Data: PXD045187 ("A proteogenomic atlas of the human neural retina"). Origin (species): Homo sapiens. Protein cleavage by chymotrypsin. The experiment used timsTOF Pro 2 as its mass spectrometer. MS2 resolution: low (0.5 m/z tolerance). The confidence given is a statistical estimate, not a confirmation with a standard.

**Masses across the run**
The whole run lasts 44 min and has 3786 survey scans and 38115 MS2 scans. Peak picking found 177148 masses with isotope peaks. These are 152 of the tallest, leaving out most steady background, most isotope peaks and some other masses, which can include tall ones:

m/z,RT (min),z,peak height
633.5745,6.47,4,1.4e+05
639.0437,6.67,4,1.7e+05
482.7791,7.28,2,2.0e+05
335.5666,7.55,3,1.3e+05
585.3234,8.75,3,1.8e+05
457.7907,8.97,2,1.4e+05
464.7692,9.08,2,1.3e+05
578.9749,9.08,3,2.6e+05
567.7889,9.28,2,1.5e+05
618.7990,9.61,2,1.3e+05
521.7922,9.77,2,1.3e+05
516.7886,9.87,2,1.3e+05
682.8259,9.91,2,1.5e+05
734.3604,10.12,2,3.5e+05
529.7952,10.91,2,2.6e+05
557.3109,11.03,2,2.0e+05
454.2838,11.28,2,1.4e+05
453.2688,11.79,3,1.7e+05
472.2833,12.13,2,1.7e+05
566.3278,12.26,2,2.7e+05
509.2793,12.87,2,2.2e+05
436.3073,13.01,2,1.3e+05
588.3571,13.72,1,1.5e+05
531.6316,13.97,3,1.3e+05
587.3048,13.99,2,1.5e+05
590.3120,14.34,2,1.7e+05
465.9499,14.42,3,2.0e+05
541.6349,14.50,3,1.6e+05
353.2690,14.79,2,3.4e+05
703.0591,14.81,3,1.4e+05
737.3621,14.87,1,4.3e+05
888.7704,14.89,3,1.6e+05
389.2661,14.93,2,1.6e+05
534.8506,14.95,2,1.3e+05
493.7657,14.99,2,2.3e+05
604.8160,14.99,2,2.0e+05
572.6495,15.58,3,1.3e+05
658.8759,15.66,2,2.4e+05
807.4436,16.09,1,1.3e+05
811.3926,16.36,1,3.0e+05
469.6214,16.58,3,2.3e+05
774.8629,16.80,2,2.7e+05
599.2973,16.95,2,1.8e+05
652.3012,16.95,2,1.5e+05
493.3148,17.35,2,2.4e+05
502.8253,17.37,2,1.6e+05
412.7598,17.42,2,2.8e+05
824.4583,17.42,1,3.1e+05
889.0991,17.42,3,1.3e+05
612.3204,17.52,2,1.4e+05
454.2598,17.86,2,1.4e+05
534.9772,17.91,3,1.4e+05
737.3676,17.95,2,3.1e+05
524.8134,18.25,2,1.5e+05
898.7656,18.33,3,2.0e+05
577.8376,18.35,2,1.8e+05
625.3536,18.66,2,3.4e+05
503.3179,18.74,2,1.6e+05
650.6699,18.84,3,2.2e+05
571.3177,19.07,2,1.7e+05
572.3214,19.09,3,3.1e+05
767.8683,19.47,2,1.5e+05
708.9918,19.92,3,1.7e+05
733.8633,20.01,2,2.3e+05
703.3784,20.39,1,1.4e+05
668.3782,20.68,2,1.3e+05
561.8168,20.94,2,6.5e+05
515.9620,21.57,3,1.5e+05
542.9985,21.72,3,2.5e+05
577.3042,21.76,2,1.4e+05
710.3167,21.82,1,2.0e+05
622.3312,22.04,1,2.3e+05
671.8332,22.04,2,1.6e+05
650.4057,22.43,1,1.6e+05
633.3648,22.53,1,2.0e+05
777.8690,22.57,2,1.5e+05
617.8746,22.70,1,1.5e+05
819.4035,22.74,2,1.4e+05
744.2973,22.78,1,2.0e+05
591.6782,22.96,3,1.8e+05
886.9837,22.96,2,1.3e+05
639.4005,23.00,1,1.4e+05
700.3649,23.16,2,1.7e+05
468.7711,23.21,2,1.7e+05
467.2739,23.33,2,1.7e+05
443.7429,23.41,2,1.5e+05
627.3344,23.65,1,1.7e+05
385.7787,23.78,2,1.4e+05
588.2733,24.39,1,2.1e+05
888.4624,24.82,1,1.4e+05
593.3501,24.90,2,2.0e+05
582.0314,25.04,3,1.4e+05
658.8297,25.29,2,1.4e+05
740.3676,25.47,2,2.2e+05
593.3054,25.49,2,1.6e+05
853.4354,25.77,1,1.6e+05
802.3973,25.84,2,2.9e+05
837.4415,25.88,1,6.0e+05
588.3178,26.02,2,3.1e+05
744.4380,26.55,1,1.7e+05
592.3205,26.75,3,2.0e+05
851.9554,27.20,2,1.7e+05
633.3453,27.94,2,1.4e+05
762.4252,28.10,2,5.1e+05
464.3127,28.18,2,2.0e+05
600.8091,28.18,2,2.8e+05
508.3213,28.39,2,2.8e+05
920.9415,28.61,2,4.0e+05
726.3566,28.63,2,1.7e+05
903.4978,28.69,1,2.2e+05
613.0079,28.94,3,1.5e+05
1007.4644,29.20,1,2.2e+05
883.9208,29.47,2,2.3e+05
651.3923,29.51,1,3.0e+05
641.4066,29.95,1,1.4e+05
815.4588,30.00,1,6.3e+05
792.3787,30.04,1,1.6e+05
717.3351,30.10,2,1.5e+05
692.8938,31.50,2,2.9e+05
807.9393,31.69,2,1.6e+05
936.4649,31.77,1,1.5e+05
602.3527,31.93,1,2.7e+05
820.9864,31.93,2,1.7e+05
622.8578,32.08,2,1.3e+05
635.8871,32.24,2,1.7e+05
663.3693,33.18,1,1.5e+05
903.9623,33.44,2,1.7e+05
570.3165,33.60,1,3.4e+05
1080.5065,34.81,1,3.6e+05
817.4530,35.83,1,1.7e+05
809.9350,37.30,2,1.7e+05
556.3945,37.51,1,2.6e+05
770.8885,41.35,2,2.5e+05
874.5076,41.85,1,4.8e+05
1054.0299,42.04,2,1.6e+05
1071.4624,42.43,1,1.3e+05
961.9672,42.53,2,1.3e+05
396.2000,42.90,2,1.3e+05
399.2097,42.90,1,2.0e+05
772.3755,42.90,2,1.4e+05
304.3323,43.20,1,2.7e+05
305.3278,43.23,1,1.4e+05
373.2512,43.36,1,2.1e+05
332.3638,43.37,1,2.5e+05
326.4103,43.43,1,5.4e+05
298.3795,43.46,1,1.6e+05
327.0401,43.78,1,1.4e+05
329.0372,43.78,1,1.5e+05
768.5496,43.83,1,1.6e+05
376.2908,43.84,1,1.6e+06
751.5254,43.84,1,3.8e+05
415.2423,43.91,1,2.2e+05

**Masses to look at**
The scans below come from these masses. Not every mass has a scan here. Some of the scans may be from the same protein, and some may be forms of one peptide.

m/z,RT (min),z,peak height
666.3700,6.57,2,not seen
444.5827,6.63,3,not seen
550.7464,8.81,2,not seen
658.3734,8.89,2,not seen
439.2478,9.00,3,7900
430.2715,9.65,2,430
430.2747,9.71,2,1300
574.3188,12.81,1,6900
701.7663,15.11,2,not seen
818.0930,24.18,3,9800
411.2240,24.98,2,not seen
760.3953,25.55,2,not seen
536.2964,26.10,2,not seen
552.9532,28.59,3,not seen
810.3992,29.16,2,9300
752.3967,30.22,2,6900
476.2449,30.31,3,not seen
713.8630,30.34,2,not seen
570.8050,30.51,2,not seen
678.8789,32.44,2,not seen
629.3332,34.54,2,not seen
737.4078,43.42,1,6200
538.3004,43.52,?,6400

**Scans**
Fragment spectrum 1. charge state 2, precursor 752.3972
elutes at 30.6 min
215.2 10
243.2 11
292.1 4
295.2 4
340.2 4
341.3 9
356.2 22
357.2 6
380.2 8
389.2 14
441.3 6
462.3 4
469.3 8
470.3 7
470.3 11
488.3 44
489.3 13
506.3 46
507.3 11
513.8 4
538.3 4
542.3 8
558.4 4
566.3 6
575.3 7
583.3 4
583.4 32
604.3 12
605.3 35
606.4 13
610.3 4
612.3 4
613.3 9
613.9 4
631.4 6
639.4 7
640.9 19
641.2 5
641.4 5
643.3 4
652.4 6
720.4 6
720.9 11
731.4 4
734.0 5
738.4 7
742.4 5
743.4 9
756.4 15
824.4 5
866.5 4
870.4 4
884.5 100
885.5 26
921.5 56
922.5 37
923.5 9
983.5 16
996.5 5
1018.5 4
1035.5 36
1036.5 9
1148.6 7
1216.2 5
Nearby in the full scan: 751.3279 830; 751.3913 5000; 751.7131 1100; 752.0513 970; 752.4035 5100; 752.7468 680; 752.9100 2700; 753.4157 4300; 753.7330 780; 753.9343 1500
Putative peptide: IEILNPNKMATLM[+15.9949]
Estimated confidence: 70%
Other candidates: IEILNPNKM[+15.9949]ATLM (prob. 30%)
Peak identities for the leading candidate: 380.2: y3+ | 824.4: y7+ | 921.5: y8+ | 1035.5: y9+ | 1148.6: y10+ | 631.4: y11++ | 243.2: b2+ | 356.2: b3+ | 469.3: b4+ | 583.4: b5+ | 613.3: b11++ | 1018.5: y9-NH3+ | 566.3: b5-NH3+ | 215.2: a2+ | 441.3: a4+ | 652.4: a6+ | 743.4: prec-H2O++ | 357.2: b3+ M+1 | 1036.5: y9+ M+1

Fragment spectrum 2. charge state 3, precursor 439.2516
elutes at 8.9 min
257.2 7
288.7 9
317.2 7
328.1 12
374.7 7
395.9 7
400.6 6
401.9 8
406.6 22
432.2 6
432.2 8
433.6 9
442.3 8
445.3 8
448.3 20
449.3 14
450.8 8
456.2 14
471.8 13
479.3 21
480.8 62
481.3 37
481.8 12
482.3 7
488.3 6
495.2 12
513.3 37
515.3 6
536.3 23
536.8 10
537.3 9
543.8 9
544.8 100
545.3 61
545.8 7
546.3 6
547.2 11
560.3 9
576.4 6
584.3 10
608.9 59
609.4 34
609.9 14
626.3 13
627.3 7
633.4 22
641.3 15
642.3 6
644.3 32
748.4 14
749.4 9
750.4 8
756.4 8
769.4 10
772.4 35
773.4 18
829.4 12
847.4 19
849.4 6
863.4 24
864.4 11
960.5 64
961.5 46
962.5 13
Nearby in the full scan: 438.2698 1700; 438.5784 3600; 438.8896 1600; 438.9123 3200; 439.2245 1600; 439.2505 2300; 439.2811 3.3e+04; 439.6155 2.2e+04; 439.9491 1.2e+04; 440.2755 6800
Putative peptide: VKKPDDGKMKGL
Estimated confidence: 99%
Peak identities: 448.3: y4+ | 576.4: y5+ | 633.4: y6+ | 748.4: y7+ | 374.7: y7++ | 863.4: y8+ | 432.2: y8++ | 960.5: y9+ | 480.8: y9++ | 544.8: y10++ | 608.9: y11++ | 288.7: y5++ or y8+++ | 749.4: y7+ M+1 | 864.4: y8+ M+1 | 961.5: y9+ M+1

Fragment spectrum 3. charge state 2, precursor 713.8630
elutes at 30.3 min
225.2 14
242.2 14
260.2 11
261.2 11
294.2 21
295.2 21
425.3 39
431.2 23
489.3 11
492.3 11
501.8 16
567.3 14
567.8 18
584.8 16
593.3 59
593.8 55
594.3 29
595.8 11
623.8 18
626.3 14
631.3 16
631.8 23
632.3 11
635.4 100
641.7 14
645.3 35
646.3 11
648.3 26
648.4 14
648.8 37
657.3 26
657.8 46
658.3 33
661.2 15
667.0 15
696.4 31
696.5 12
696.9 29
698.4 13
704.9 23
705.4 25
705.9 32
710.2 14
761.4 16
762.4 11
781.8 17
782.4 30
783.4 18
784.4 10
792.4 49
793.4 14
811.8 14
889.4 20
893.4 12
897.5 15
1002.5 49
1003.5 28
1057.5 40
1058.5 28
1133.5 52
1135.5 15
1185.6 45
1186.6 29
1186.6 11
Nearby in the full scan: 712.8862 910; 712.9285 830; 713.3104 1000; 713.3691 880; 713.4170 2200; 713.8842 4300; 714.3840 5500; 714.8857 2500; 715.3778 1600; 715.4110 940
Putative peptide: IQKC[+57.0215]DFPIMKF
Estimated confidence: 99%
Peak identities: 294.2: y2+ | 425.3: y3+ | 635.4: y5+ | 782.4: y6+ | 897.5: y7+ | 1057.5: y8+ | 1185.6: y9+ | 593.3: y9++ | 657.3: y10++ | 242.2: b2+ | 645.3: b5+ | 792.4: b6+ | 889.4: b7+ | 1002.5: b8+ | 1133.5: b9+ | 225.2: b2-NH3+ | 704.9: prec-H2O++ | 646.3: b5+ M+1 | 783.4: y6+ M+1 | 793.4: b6+ M+1 | 1003.5: b8+ M+1 | 1058.5: y8+ M+1 | 1186.6: y9+ M+1

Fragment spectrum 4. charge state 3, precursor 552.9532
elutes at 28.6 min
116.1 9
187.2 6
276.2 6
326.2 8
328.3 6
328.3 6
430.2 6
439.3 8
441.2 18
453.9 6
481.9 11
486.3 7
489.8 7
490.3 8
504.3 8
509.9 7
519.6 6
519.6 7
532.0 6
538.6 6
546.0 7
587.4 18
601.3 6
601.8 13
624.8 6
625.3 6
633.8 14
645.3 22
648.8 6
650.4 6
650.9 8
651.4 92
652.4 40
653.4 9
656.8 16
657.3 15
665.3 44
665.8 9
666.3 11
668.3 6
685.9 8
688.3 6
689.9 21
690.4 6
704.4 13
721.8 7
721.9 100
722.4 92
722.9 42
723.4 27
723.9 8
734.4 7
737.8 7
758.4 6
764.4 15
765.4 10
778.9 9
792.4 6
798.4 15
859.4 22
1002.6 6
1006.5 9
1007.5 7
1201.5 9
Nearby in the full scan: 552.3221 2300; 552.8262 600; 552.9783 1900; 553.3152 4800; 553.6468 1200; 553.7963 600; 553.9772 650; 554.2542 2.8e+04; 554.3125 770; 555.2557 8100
Putative peptide: TLIQKC[+57.0215]DFPIM[+15.9949]KF
Estimated confidence: 99%
Peak identities: 441.2: y3+ | 651.4: y5+ | 326.2: y5++ | 798.4: y6+ | 1201.5: y9+ | 601.3: y9++ | 665.3: y10++ | 721.9: y11++ | 481.9: y11+++ | 328.3: b3+ | 859.4: b7+ | 430.2: b7++ | 1006.5: b8+ | 276.2: y2-H2O+ | 439.3: b4-NH3+ | 187.2: a2+ | 652.4: y5+ M+1

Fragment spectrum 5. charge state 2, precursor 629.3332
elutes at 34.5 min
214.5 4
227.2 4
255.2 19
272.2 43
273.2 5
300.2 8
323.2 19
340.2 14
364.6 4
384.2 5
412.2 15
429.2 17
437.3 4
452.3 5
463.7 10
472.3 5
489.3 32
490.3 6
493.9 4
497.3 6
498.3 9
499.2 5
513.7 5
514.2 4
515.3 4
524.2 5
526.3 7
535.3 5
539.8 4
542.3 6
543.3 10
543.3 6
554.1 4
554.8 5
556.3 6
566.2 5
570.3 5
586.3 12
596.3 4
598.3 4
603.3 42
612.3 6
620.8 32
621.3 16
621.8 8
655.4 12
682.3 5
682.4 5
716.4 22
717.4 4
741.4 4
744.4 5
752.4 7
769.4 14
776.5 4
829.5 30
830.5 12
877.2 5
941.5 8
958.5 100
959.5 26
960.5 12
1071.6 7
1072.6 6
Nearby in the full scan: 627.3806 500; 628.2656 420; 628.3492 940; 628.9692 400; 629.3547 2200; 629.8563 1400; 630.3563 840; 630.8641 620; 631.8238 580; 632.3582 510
Putative peptide: WIEILNPNKM
Estimated confidence: 99%
Peak identities: 489.3: y4+ | 603.3: y5+ | 716.4: y6+ | 829.5: y7+ | 958.5: y8+ | 1071.6: y9+ | 300.2: b2+ | 429.2: b3+ | 542.3: b4+ | 655.4: b5+ | 769.4: b6+ | 472.3: y4-NH3+ | 586.3: y5-NH3+ | 941.5: y8-NH3+ | 412.2: b3-NH3+ | 524.2: b4-H2O+ | 752.4: b6-NH3+ | 272.2: a2+ | 741.4: a6+ | 490.3: y4+ M+1 | 717.4: y6+ M+1 | 830.5: y7+ M+1 | 959.5: y8+ M+1 | 1072.6: y9+ M+1

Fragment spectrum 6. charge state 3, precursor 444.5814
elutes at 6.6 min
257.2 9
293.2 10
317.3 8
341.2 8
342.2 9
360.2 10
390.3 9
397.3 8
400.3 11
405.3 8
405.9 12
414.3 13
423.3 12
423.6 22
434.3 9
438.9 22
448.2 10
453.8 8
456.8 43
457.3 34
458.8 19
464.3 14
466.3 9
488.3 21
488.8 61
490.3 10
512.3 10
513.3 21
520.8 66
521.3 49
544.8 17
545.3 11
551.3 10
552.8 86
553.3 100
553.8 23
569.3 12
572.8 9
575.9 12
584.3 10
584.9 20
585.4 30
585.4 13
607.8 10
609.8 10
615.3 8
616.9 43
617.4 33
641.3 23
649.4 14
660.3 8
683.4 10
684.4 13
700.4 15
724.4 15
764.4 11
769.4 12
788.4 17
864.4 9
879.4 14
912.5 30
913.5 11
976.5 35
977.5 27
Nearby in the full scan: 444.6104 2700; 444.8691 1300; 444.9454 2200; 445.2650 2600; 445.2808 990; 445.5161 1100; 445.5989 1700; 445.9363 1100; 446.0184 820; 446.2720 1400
Relative to scan 2, this peptide measures about 15.99 Da heavier. Moved by the same mass: that scan's y4+ to 464.3, y6+ to 649.4, y7+ to 764.4, y8+ to 879.4, y9+ to 976.5.
Putative peptide: VKKPDDGKM[+15.9949]KGL
Estimated confidence: 99%
Peak identities: 317.3: y3+ | 464.3: y4+ | 649.4: y6+ | 764.4: y7+ | 879.4: y8+ | 976.5: y9+ | 488.8: y9++ | 552.8: y10++ | 616.9: y11++ | 683.4: b6+ | 342.2: b6++ | 551.3: b5-NH3+ | 977.5: y9+ M+1

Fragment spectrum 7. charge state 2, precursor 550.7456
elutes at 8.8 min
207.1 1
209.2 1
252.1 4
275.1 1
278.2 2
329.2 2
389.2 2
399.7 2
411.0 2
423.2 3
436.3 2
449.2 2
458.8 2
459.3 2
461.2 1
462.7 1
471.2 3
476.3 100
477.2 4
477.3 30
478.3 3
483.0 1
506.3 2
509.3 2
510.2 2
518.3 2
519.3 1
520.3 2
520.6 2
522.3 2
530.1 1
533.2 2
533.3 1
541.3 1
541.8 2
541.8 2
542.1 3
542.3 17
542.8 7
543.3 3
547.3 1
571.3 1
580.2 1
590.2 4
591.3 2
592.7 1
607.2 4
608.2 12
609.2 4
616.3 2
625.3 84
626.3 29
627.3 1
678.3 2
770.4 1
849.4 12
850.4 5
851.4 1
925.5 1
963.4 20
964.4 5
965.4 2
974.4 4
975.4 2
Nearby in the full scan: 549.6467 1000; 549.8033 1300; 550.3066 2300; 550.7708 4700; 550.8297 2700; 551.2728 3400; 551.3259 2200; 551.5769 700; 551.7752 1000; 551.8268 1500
Putative peptide: HNGNSDPRGF
Estimated confidence: 99%
Peak identities: 476.3: y4+ | 678.3: y6+ | 849.4: y8+ | 963.4: y9+ | 252.1: b2+ | 423.2: b4+ | 625.3: b6+ | 459.3: y4-NH3+ | 607.2: b6-H2O+ | 608.2: b6-NH3+ | 477.2: y4+ M+1 | 609.2: b6-NH3+ M+1 | 626.3: b6+ M+1 | 964.4: y9+ M+1

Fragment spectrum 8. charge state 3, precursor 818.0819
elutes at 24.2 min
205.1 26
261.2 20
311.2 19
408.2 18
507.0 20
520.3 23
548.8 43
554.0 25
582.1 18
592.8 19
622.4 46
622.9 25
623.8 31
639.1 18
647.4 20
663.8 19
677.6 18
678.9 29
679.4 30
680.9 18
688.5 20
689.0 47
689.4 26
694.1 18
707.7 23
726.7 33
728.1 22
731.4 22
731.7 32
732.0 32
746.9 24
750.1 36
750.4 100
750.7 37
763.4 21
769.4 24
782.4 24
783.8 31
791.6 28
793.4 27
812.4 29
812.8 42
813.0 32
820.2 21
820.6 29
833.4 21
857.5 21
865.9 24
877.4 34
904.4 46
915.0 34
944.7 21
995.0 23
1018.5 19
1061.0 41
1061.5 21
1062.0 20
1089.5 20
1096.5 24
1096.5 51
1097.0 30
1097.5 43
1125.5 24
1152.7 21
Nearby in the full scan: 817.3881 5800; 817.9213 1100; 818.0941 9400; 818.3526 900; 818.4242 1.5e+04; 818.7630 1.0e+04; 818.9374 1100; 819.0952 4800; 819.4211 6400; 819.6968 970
Putative peptide: FLAYEDKNDIPKEKDEKIAW
Estimated confidence: 99%
Peak identities: 205.1: y1+ | 1018.5: y8+ | 622.4: y10++ | 678.9: y11++ | 793.4: y13++ | 857.5: y14++ | 915.0: y15++ | 1061.0: y17++ | 1097.0: y18++ | 731.7: y18+++ | 769.4: y19+++ | 261.2: b2+ | 548.8: b9++ | 782.4: b13++ | 904.4: b15++ | 689.0: b17+++ | 1089.5: b18++ | 726.7: b18+++ | 750.4: b19+++ | 812.4: prec-H2O+++

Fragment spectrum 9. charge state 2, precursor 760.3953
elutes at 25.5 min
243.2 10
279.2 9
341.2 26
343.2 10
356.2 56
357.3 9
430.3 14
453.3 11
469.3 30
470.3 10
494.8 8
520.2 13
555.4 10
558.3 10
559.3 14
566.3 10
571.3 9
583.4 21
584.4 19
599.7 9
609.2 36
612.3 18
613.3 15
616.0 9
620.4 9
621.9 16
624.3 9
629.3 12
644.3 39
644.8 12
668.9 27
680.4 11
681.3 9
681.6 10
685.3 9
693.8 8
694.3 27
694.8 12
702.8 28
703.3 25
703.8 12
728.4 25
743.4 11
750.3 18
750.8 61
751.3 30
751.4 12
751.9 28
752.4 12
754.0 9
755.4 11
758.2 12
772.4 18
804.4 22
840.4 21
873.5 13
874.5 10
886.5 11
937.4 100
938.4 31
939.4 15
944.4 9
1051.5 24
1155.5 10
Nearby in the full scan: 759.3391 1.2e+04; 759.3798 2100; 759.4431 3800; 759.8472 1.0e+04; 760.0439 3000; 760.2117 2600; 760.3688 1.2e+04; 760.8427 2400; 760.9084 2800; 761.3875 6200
Putative peptide: IEILNPNKM[+15.9949]ATLM[+15.9949]
Estimated confidence: 99%
Peak identities: 279.2: y2+ | 840.4: y7+ | 937.4: y8+ | 1051.5: y9+ | 243.2: b2+ | 356.2: b3+ | 469.3: b4+ | 583.4: b5+ | 680.4: b6+ | 566.3: b5-NH3+ | 555.4: a5+ | 751.3: prec-H2O++ | 357.3: b3+ M+1 | 470.3: b4+ M+1 | 938.4: y8+ M+1

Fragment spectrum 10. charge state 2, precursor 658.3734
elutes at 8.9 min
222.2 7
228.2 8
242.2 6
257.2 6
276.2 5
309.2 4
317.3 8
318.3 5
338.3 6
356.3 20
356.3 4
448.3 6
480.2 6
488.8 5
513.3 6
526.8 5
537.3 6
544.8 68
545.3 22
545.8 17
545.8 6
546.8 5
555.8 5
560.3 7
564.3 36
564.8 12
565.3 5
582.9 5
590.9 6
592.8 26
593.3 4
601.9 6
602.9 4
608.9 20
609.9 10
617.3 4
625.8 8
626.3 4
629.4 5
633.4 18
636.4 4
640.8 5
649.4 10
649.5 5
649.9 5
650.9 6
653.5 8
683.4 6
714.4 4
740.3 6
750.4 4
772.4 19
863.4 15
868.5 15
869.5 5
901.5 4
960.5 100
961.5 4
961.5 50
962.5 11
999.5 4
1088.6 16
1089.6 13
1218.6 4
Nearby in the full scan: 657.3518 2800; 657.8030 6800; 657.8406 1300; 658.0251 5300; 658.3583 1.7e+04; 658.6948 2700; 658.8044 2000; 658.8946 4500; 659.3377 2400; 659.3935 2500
The same neutral mass as scan 2, at another charge and at about the same time. Shared peaks include scan 2's y4+, y6+, y8+, y9+, y10++ and y11++.
Putative peptide: VKKPDDGKMKGL
Estimated confidence: 99%
Peak identities: 317.3: y3+ | 448.3: y4+ | 633.4: y6+ | 863.4: y8+ | 960.5: y9+ | 1088.6: y10+ | 544.8: y10++ | 608.9: y11++ | 228.2: b2+ | 356.3: b3+ | 683.4: b6+ | 740.3: b7+ | 868.5: b8+ | 999.5: b9+ | 564.3: b10++ | 592.8: b11++ | 338.3: b3-H2O+ | 649.4: prec-H2O++ | 869.5: b8+ M+1 | 961.5: y9+ M+1 | 1089.6: y10+ M+1

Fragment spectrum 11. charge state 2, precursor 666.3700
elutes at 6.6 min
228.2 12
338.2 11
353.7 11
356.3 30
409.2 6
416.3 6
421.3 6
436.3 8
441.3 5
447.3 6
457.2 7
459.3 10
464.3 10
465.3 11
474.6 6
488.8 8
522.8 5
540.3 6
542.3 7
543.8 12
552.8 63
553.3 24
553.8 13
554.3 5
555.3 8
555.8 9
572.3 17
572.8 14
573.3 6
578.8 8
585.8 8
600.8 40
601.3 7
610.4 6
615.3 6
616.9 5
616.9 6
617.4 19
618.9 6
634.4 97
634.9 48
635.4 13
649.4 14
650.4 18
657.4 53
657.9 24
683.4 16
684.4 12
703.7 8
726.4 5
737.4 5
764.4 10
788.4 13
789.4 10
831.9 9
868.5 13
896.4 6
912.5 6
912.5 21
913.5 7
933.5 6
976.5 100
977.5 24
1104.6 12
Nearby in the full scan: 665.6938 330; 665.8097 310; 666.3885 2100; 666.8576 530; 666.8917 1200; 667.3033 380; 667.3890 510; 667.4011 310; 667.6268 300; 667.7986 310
Same neutral mass as scan 6, in a different charge state and at about the same time. The peaks in common include that scan's b6+, y4+, y6+, y7+, y9+, y9++, y10++ and y11++.
Putative peptide: VKKPDDGKM[+15.9949]KGL
Estimated confidence: 99%
Peak identities: 464.3: y4+ | 649.4: y6+ | 764.4: y7+ | 976.5: y9+ | 488.8: y9++ | 1104.6: y10+ | 552.8: y10++ | 616.9: y11++ | 228.2: b2+ | 356.3: b3+ | 683.4: b6+ | 868.5: b8+ | 572.3: b10++ | 600.8: b11++ | 447.3: y4-NH3+ | 543.8: y10-H2O++ | 338.2: b3-H2O+ | 436.3: b4-NH3+ | 540.3: a5+ | 657.4: prec-H2O++ | 977.5: y9+ M+1

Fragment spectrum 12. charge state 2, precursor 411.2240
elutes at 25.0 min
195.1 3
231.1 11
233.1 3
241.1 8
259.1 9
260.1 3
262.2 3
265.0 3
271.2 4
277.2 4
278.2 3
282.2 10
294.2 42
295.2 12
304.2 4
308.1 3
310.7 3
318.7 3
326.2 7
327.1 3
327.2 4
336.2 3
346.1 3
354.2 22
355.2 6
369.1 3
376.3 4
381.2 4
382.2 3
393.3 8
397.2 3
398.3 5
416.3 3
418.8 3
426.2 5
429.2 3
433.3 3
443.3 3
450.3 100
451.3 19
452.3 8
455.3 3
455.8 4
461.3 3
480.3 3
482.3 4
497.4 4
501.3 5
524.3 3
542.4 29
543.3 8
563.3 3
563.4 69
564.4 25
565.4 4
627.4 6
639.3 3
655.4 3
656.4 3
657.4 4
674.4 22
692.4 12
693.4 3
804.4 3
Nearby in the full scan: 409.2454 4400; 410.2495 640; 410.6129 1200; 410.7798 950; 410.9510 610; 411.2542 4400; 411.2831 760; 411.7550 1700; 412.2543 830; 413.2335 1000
Putative peptide: EELGVKF
Estimated confidence: 99%
Peak identities: 294.2: y2+ | 393.3: y3+ | 450.3: y4+ | 563.4: y5+ | 282.2: y5++ | 692.4: y6+ | 259.1: b2+ | 429.2: b4+ | 277.2: y2-NH3+ | 376.3: y3-NH3+ | 433.3: y4-NH3+ | 674.4: y6-H2O+ | 241.1: b2-H2O+ | 354.2: b3-H2O+ | 231.1: a2+ | 451.3: y4+ M+1 | 564.4: y5+ M+1 | 693.4: y6+ M+1

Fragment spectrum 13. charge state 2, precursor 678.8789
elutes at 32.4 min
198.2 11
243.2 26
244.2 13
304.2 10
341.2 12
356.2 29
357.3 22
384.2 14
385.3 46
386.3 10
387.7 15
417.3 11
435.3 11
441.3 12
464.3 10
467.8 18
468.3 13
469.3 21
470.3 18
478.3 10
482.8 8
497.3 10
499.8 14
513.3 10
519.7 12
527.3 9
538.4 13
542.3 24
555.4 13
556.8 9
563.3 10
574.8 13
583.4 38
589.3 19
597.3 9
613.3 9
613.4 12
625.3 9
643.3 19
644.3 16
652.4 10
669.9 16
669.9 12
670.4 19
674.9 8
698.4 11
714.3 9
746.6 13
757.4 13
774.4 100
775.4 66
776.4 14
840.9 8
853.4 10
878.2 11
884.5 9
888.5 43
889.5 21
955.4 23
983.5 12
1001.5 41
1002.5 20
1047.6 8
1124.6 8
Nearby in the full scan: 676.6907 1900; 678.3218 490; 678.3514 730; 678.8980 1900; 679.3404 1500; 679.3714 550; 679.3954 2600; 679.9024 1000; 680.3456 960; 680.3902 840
Relative to scan 9, the neutral mass is about 163.03 Da lighter. Shared peaks include scan 9's b2+, b3+, b4+ and b5+. Moved by the same mass: that scan's y8+ to 774.4 (y7+ here), y9+ to 888.5 (y8+ here).
Putative peptide: IEILNPNKMATL
Estimated confidence: 99%
Peak identities: 304.2: y3+ | 435.3: y4+ | 563.3: y5+ | 774.4: y7+ | 387.7: y7++ | 888.5: y8+ | 1001.5: y9+ | 243.2: b2+ | 356.2: b3+ | 469.3: b4+ | 583.4: b5+ | 1124.6: b10+ | 417.3: y4-H2O+ | 757.4: y7-NH3+ | 983.5: y9-H2O+ | 441.3: a4+ | 555.4: a5+ | 669.9: prec-H2O++ | 889.5: y8+ M+1 | 1002.5: y9+ M+1

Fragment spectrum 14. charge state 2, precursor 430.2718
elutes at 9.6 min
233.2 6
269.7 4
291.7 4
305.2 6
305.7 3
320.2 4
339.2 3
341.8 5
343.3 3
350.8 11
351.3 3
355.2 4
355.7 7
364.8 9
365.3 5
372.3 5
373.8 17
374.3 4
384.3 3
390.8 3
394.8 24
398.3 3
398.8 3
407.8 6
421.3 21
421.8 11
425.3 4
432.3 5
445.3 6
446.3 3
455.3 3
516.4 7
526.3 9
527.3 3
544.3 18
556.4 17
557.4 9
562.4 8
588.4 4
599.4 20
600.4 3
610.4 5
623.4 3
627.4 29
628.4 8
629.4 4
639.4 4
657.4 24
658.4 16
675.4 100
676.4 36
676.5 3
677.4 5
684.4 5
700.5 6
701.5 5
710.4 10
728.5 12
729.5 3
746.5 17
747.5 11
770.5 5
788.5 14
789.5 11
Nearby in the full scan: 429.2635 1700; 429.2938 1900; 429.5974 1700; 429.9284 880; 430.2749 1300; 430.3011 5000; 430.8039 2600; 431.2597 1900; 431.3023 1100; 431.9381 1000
Putative peptide: ALSRKATL
Estimated confidence: 99%
Peak identities: 233.2: y2+ | 432.3: y4+ | 588.4: y5+ | 675.4: y6+ | 788.5: y7+ | 394.8: y7++ | 556.4: b5+ | 627.4: b6+ | 728.5: b7+ | 364.8: b7++ | 657.4: y6-H2O+ | 770.5: y7-H2O+ | 610.4: b6-NH3+ | 710.4: b7-H2O+ | 599.4: a6+ | 700.5: a7+ | 421.3: prec-H2O++ | 628.4: b6+ M+1 | 676.4: y6+ M+1 | 729.5: b7+ M+1

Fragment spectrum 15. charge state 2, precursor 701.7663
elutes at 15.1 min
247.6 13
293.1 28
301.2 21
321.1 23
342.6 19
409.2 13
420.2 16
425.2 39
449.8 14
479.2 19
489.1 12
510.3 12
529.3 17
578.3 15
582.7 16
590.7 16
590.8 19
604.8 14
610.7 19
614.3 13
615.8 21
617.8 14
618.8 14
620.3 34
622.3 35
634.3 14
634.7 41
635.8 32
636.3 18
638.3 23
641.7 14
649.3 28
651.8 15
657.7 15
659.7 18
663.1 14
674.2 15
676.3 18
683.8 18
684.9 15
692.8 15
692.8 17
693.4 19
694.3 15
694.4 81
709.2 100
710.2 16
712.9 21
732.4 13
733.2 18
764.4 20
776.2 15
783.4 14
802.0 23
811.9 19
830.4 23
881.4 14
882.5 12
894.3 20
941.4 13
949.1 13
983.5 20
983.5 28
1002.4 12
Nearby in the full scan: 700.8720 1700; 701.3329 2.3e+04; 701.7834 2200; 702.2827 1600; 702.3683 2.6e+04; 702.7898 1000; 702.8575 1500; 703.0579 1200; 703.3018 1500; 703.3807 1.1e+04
Putative peptide: C[+57.0215]C[+57.0215]SDADPSTKDF
Estimated confidence: 30%
Peak identities: 409.2: y3+ | 510.3: y4+ | 694.4: y6+ | 321.1: b2+ | 709.2: b6+ | 293.1: a2+ | 692.8: prec-H2O++ | 710.2: b6+ M+1

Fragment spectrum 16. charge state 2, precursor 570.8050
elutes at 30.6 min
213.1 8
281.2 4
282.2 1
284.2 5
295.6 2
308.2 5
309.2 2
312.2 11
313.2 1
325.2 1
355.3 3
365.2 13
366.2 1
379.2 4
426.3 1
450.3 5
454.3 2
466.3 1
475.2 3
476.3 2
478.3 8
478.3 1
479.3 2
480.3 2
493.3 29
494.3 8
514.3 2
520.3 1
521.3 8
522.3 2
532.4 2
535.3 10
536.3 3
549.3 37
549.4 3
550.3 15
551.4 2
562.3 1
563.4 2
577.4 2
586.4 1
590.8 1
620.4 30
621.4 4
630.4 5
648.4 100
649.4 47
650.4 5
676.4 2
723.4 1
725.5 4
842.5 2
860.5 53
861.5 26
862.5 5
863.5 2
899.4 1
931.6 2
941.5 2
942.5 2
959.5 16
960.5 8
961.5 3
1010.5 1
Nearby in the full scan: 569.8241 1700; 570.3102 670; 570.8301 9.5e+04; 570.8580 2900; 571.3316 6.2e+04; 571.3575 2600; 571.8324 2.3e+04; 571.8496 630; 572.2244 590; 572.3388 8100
Putative peptide: GHIGIAVPDVY
Estimated confidence: 99%
Peak identities: 281.2: y2+ | 493.3: y4+ | 308.2: b3+ | 365.2: b4+ | 478.3: b5+ | 549.3: b6+ | 648.4: b7+ | 860.5: b9+ | 959.5: b10+ | 475.2: y4-H2O+ | 630.4: b7-H2O+ | 842.5: b9-H2O+ | 942.5: b10-NH3+ | 450.3: a5+ | 521.3: a6+ | 620.4: a7+ | 366.2: b4+ M+1 | 494.3: y4+ M+1 | 649.4: b7+ M+1 | 861.5: b9+ M+1 | 960.5: b10+ M+1

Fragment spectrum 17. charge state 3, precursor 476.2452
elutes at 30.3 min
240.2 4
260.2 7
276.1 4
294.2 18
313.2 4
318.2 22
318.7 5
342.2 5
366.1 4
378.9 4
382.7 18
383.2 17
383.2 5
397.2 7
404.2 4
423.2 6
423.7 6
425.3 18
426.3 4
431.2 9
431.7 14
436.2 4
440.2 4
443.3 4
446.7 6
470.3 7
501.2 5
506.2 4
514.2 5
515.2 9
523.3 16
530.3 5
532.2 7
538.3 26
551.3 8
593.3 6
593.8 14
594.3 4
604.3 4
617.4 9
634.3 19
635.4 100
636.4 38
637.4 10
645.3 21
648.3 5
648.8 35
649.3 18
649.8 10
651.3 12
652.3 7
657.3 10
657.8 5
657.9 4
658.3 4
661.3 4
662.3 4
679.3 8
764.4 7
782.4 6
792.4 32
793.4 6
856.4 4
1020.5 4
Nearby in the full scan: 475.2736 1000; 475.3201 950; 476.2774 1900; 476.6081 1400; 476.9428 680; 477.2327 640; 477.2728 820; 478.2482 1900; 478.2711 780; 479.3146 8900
The same neutral mass as scan 3, in a different charge state and at about the same time. Shared peaks include that scan's b5+, b6+, y2+, y3+, y5+, y6+, y9++ and y10++.
Putative peptide: IQKC[+57.0215]DFPIMKF
Estimated confidence: 99%
Peak identities: 294.2: y2+ | 425.3: y3+ | 538.3: y4+ | 635.4: y5+ | 318.2: y5++ | 782.4: y6+ | 593.3: y9++ | 657.3: y10++ | 530.3: b4+ | 645.3: b5+ | 792.4: b6+ | 342.2: a3+ | 426.3: y3+ M+1 | 636.4: y5+ M+1 | 793.4: b6+ M+1

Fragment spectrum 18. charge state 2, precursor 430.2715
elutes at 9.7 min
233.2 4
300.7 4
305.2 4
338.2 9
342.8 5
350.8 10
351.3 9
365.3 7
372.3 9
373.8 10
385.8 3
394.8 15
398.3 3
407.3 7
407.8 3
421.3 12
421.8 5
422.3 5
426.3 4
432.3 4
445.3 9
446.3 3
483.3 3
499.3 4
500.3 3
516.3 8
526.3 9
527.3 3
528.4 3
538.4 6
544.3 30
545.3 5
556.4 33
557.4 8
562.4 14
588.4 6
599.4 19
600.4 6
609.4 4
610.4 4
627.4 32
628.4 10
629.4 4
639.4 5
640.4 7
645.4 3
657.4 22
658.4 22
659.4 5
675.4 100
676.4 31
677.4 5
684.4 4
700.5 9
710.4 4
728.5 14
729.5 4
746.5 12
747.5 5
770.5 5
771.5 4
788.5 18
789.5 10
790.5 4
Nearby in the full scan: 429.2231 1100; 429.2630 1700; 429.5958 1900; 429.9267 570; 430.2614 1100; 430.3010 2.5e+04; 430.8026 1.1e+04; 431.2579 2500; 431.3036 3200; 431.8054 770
Same precursor as scan 14 and at about the same time. The peaks in common include scan 14's b6+, b7+, y2+, y4+, y5+, y6+, y7+ and y7++.
Putative peptide: ALSRKATL
Estimated confidence: 99%
Peak identities: 233.2: y2+ | 432.3: y4+ | 588.4: y5+ | 675.4: y6+ | 338.2: y6++ | 788.5: y7+ | 394.8: y7++ | 556.4: b5+ | 627.4: b6+ | 728.5: b7+ | 657.4: y6-H2O+ | 770.5: y7-H2O+ | 538.4: b5-H2O+ | 609.4: b6-H2O+ | 610.4: b6-NH3+ | 710.4: b7-H2O+ | 528.4: a5+ | 599.4: a6+ | 700.5: a7+ | 421.3: prec-H2O++ | 557.4: b5+ M+1 | 628.4: b6+ M+1 | 676.4: y6+ M+1 | 729.5: b7+ M+1 | 789.5: y7+ M+1

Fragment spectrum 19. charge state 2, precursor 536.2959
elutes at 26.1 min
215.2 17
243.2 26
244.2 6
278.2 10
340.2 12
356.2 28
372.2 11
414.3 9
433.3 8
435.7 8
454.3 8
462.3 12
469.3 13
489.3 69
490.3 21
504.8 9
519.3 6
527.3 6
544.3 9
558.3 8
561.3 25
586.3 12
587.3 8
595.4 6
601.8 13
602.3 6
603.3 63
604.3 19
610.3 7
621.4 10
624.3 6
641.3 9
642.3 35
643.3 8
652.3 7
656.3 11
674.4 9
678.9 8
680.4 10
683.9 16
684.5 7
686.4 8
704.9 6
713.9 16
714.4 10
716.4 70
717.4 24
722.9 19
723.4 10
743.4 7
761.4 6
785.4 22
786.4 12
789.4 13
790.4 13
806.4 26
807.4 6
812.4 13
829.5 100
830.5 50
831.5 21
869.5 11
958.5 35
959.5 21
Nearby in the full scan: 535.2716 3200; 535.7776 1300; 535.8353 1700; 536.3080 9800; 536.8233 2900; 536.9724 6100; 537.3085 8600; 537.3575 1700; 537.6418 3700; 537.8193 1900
Compared with scan 5, the neutral mass is about 186.07 Da lighter. Recurring here: scan 5's y4+, y5+, y6+, y7+ and y8+. Moved by the same mass: that scan's b3+ to 243.2 (b2+ here), b4+ to 356.2 (b3+ here), b5+ to 469.3 (b4+ here).
Putative peptide: IEILNPNKM
Estimated confidence: 99%
Peak identities: 278.2: y2+ | 489.3: y4+ | 603.3: y5+ | 716.4: y6+ | 829.5: y7+ | 958.5: y8+ | 243.2: b2+ | 356.2: b3+ | 469.3: b4+ | 680.4: b6+ | 586.3: y5-NH3+ | 812.4: y7-NH3+ | 215.2: a2+ | 652.3: a6+ | 527.3: prec-H2O++ | 490.3: y4+ M+1 | 604.3: y5+ M+1 | 717.4: y6+ M+1 | 830.5: y7+ M+1 | 959.5: y8+ M+1

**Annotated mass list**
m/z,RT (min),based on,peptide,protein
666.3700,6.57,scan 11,VKKPDDGKM[+15.9949]KGL,GLO1
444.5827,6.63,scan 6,VKKPDDGKM[+15.9949]KGL,GLO1
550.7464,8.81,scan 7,HNGNSDPRGF,GLO1
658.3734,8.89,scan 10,VKKPDDGKMKGL,GLO1
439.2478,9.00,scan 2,VKKPDDGKMKGL,GLO1
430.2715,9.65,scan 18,ALSRKATL,GLO1
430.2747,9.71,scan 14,ALSRKATL,GLO1
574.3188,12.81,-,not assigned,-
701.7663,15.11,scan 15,C[+57.0215]C[+57.0215]SDADPSTKDF (only a guess),"GLO1, if the peptide is right"
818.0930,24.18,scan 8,FLAYEDKNDIPKEKDEKIAW,GLO1
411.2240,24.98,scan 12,EELGVKF,GLO1
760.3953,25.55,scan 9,IEILNPNKM[+15.9949]ATLM[+15.9949],GLO1
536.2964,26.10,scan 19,IEILNPNKM,GLO1
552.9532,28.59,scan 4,TLIQKC[+57.0215]DFPIM[+15.9949]KF,GLO1
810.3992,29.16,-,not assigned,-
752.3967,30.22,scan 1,IEILNPNKMATLM[+15.9949] (site uncertain),GLO1
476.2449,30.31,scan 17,IQKC[+57.0215]DFPIMKF,GLO1
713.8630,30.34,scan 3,IQKC[+57.0215]DFPIMKF,GLO1
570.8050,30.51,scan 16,GHIGIAVPDVY,GLO1
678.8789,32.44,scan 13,IEILNPNKMATL,GLO1
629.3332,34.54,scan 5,WIEILNPNKM,GLO1
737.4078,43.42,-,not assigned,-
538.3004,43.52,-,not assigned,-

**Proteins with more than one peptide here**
- Scans 1, 2, 3, 4, 5, 6, 7, 8, 9, 10, 11, 12, 13, 14, 16, 17, 18 and 19: 12 peptides of Lactoylglutathione lyase (GLO1, Q04760). These scans cover residues 56-68, 72-99, 116-136, 143-161 and 171-184 of its 184 residues. Scan 15 may belong here too.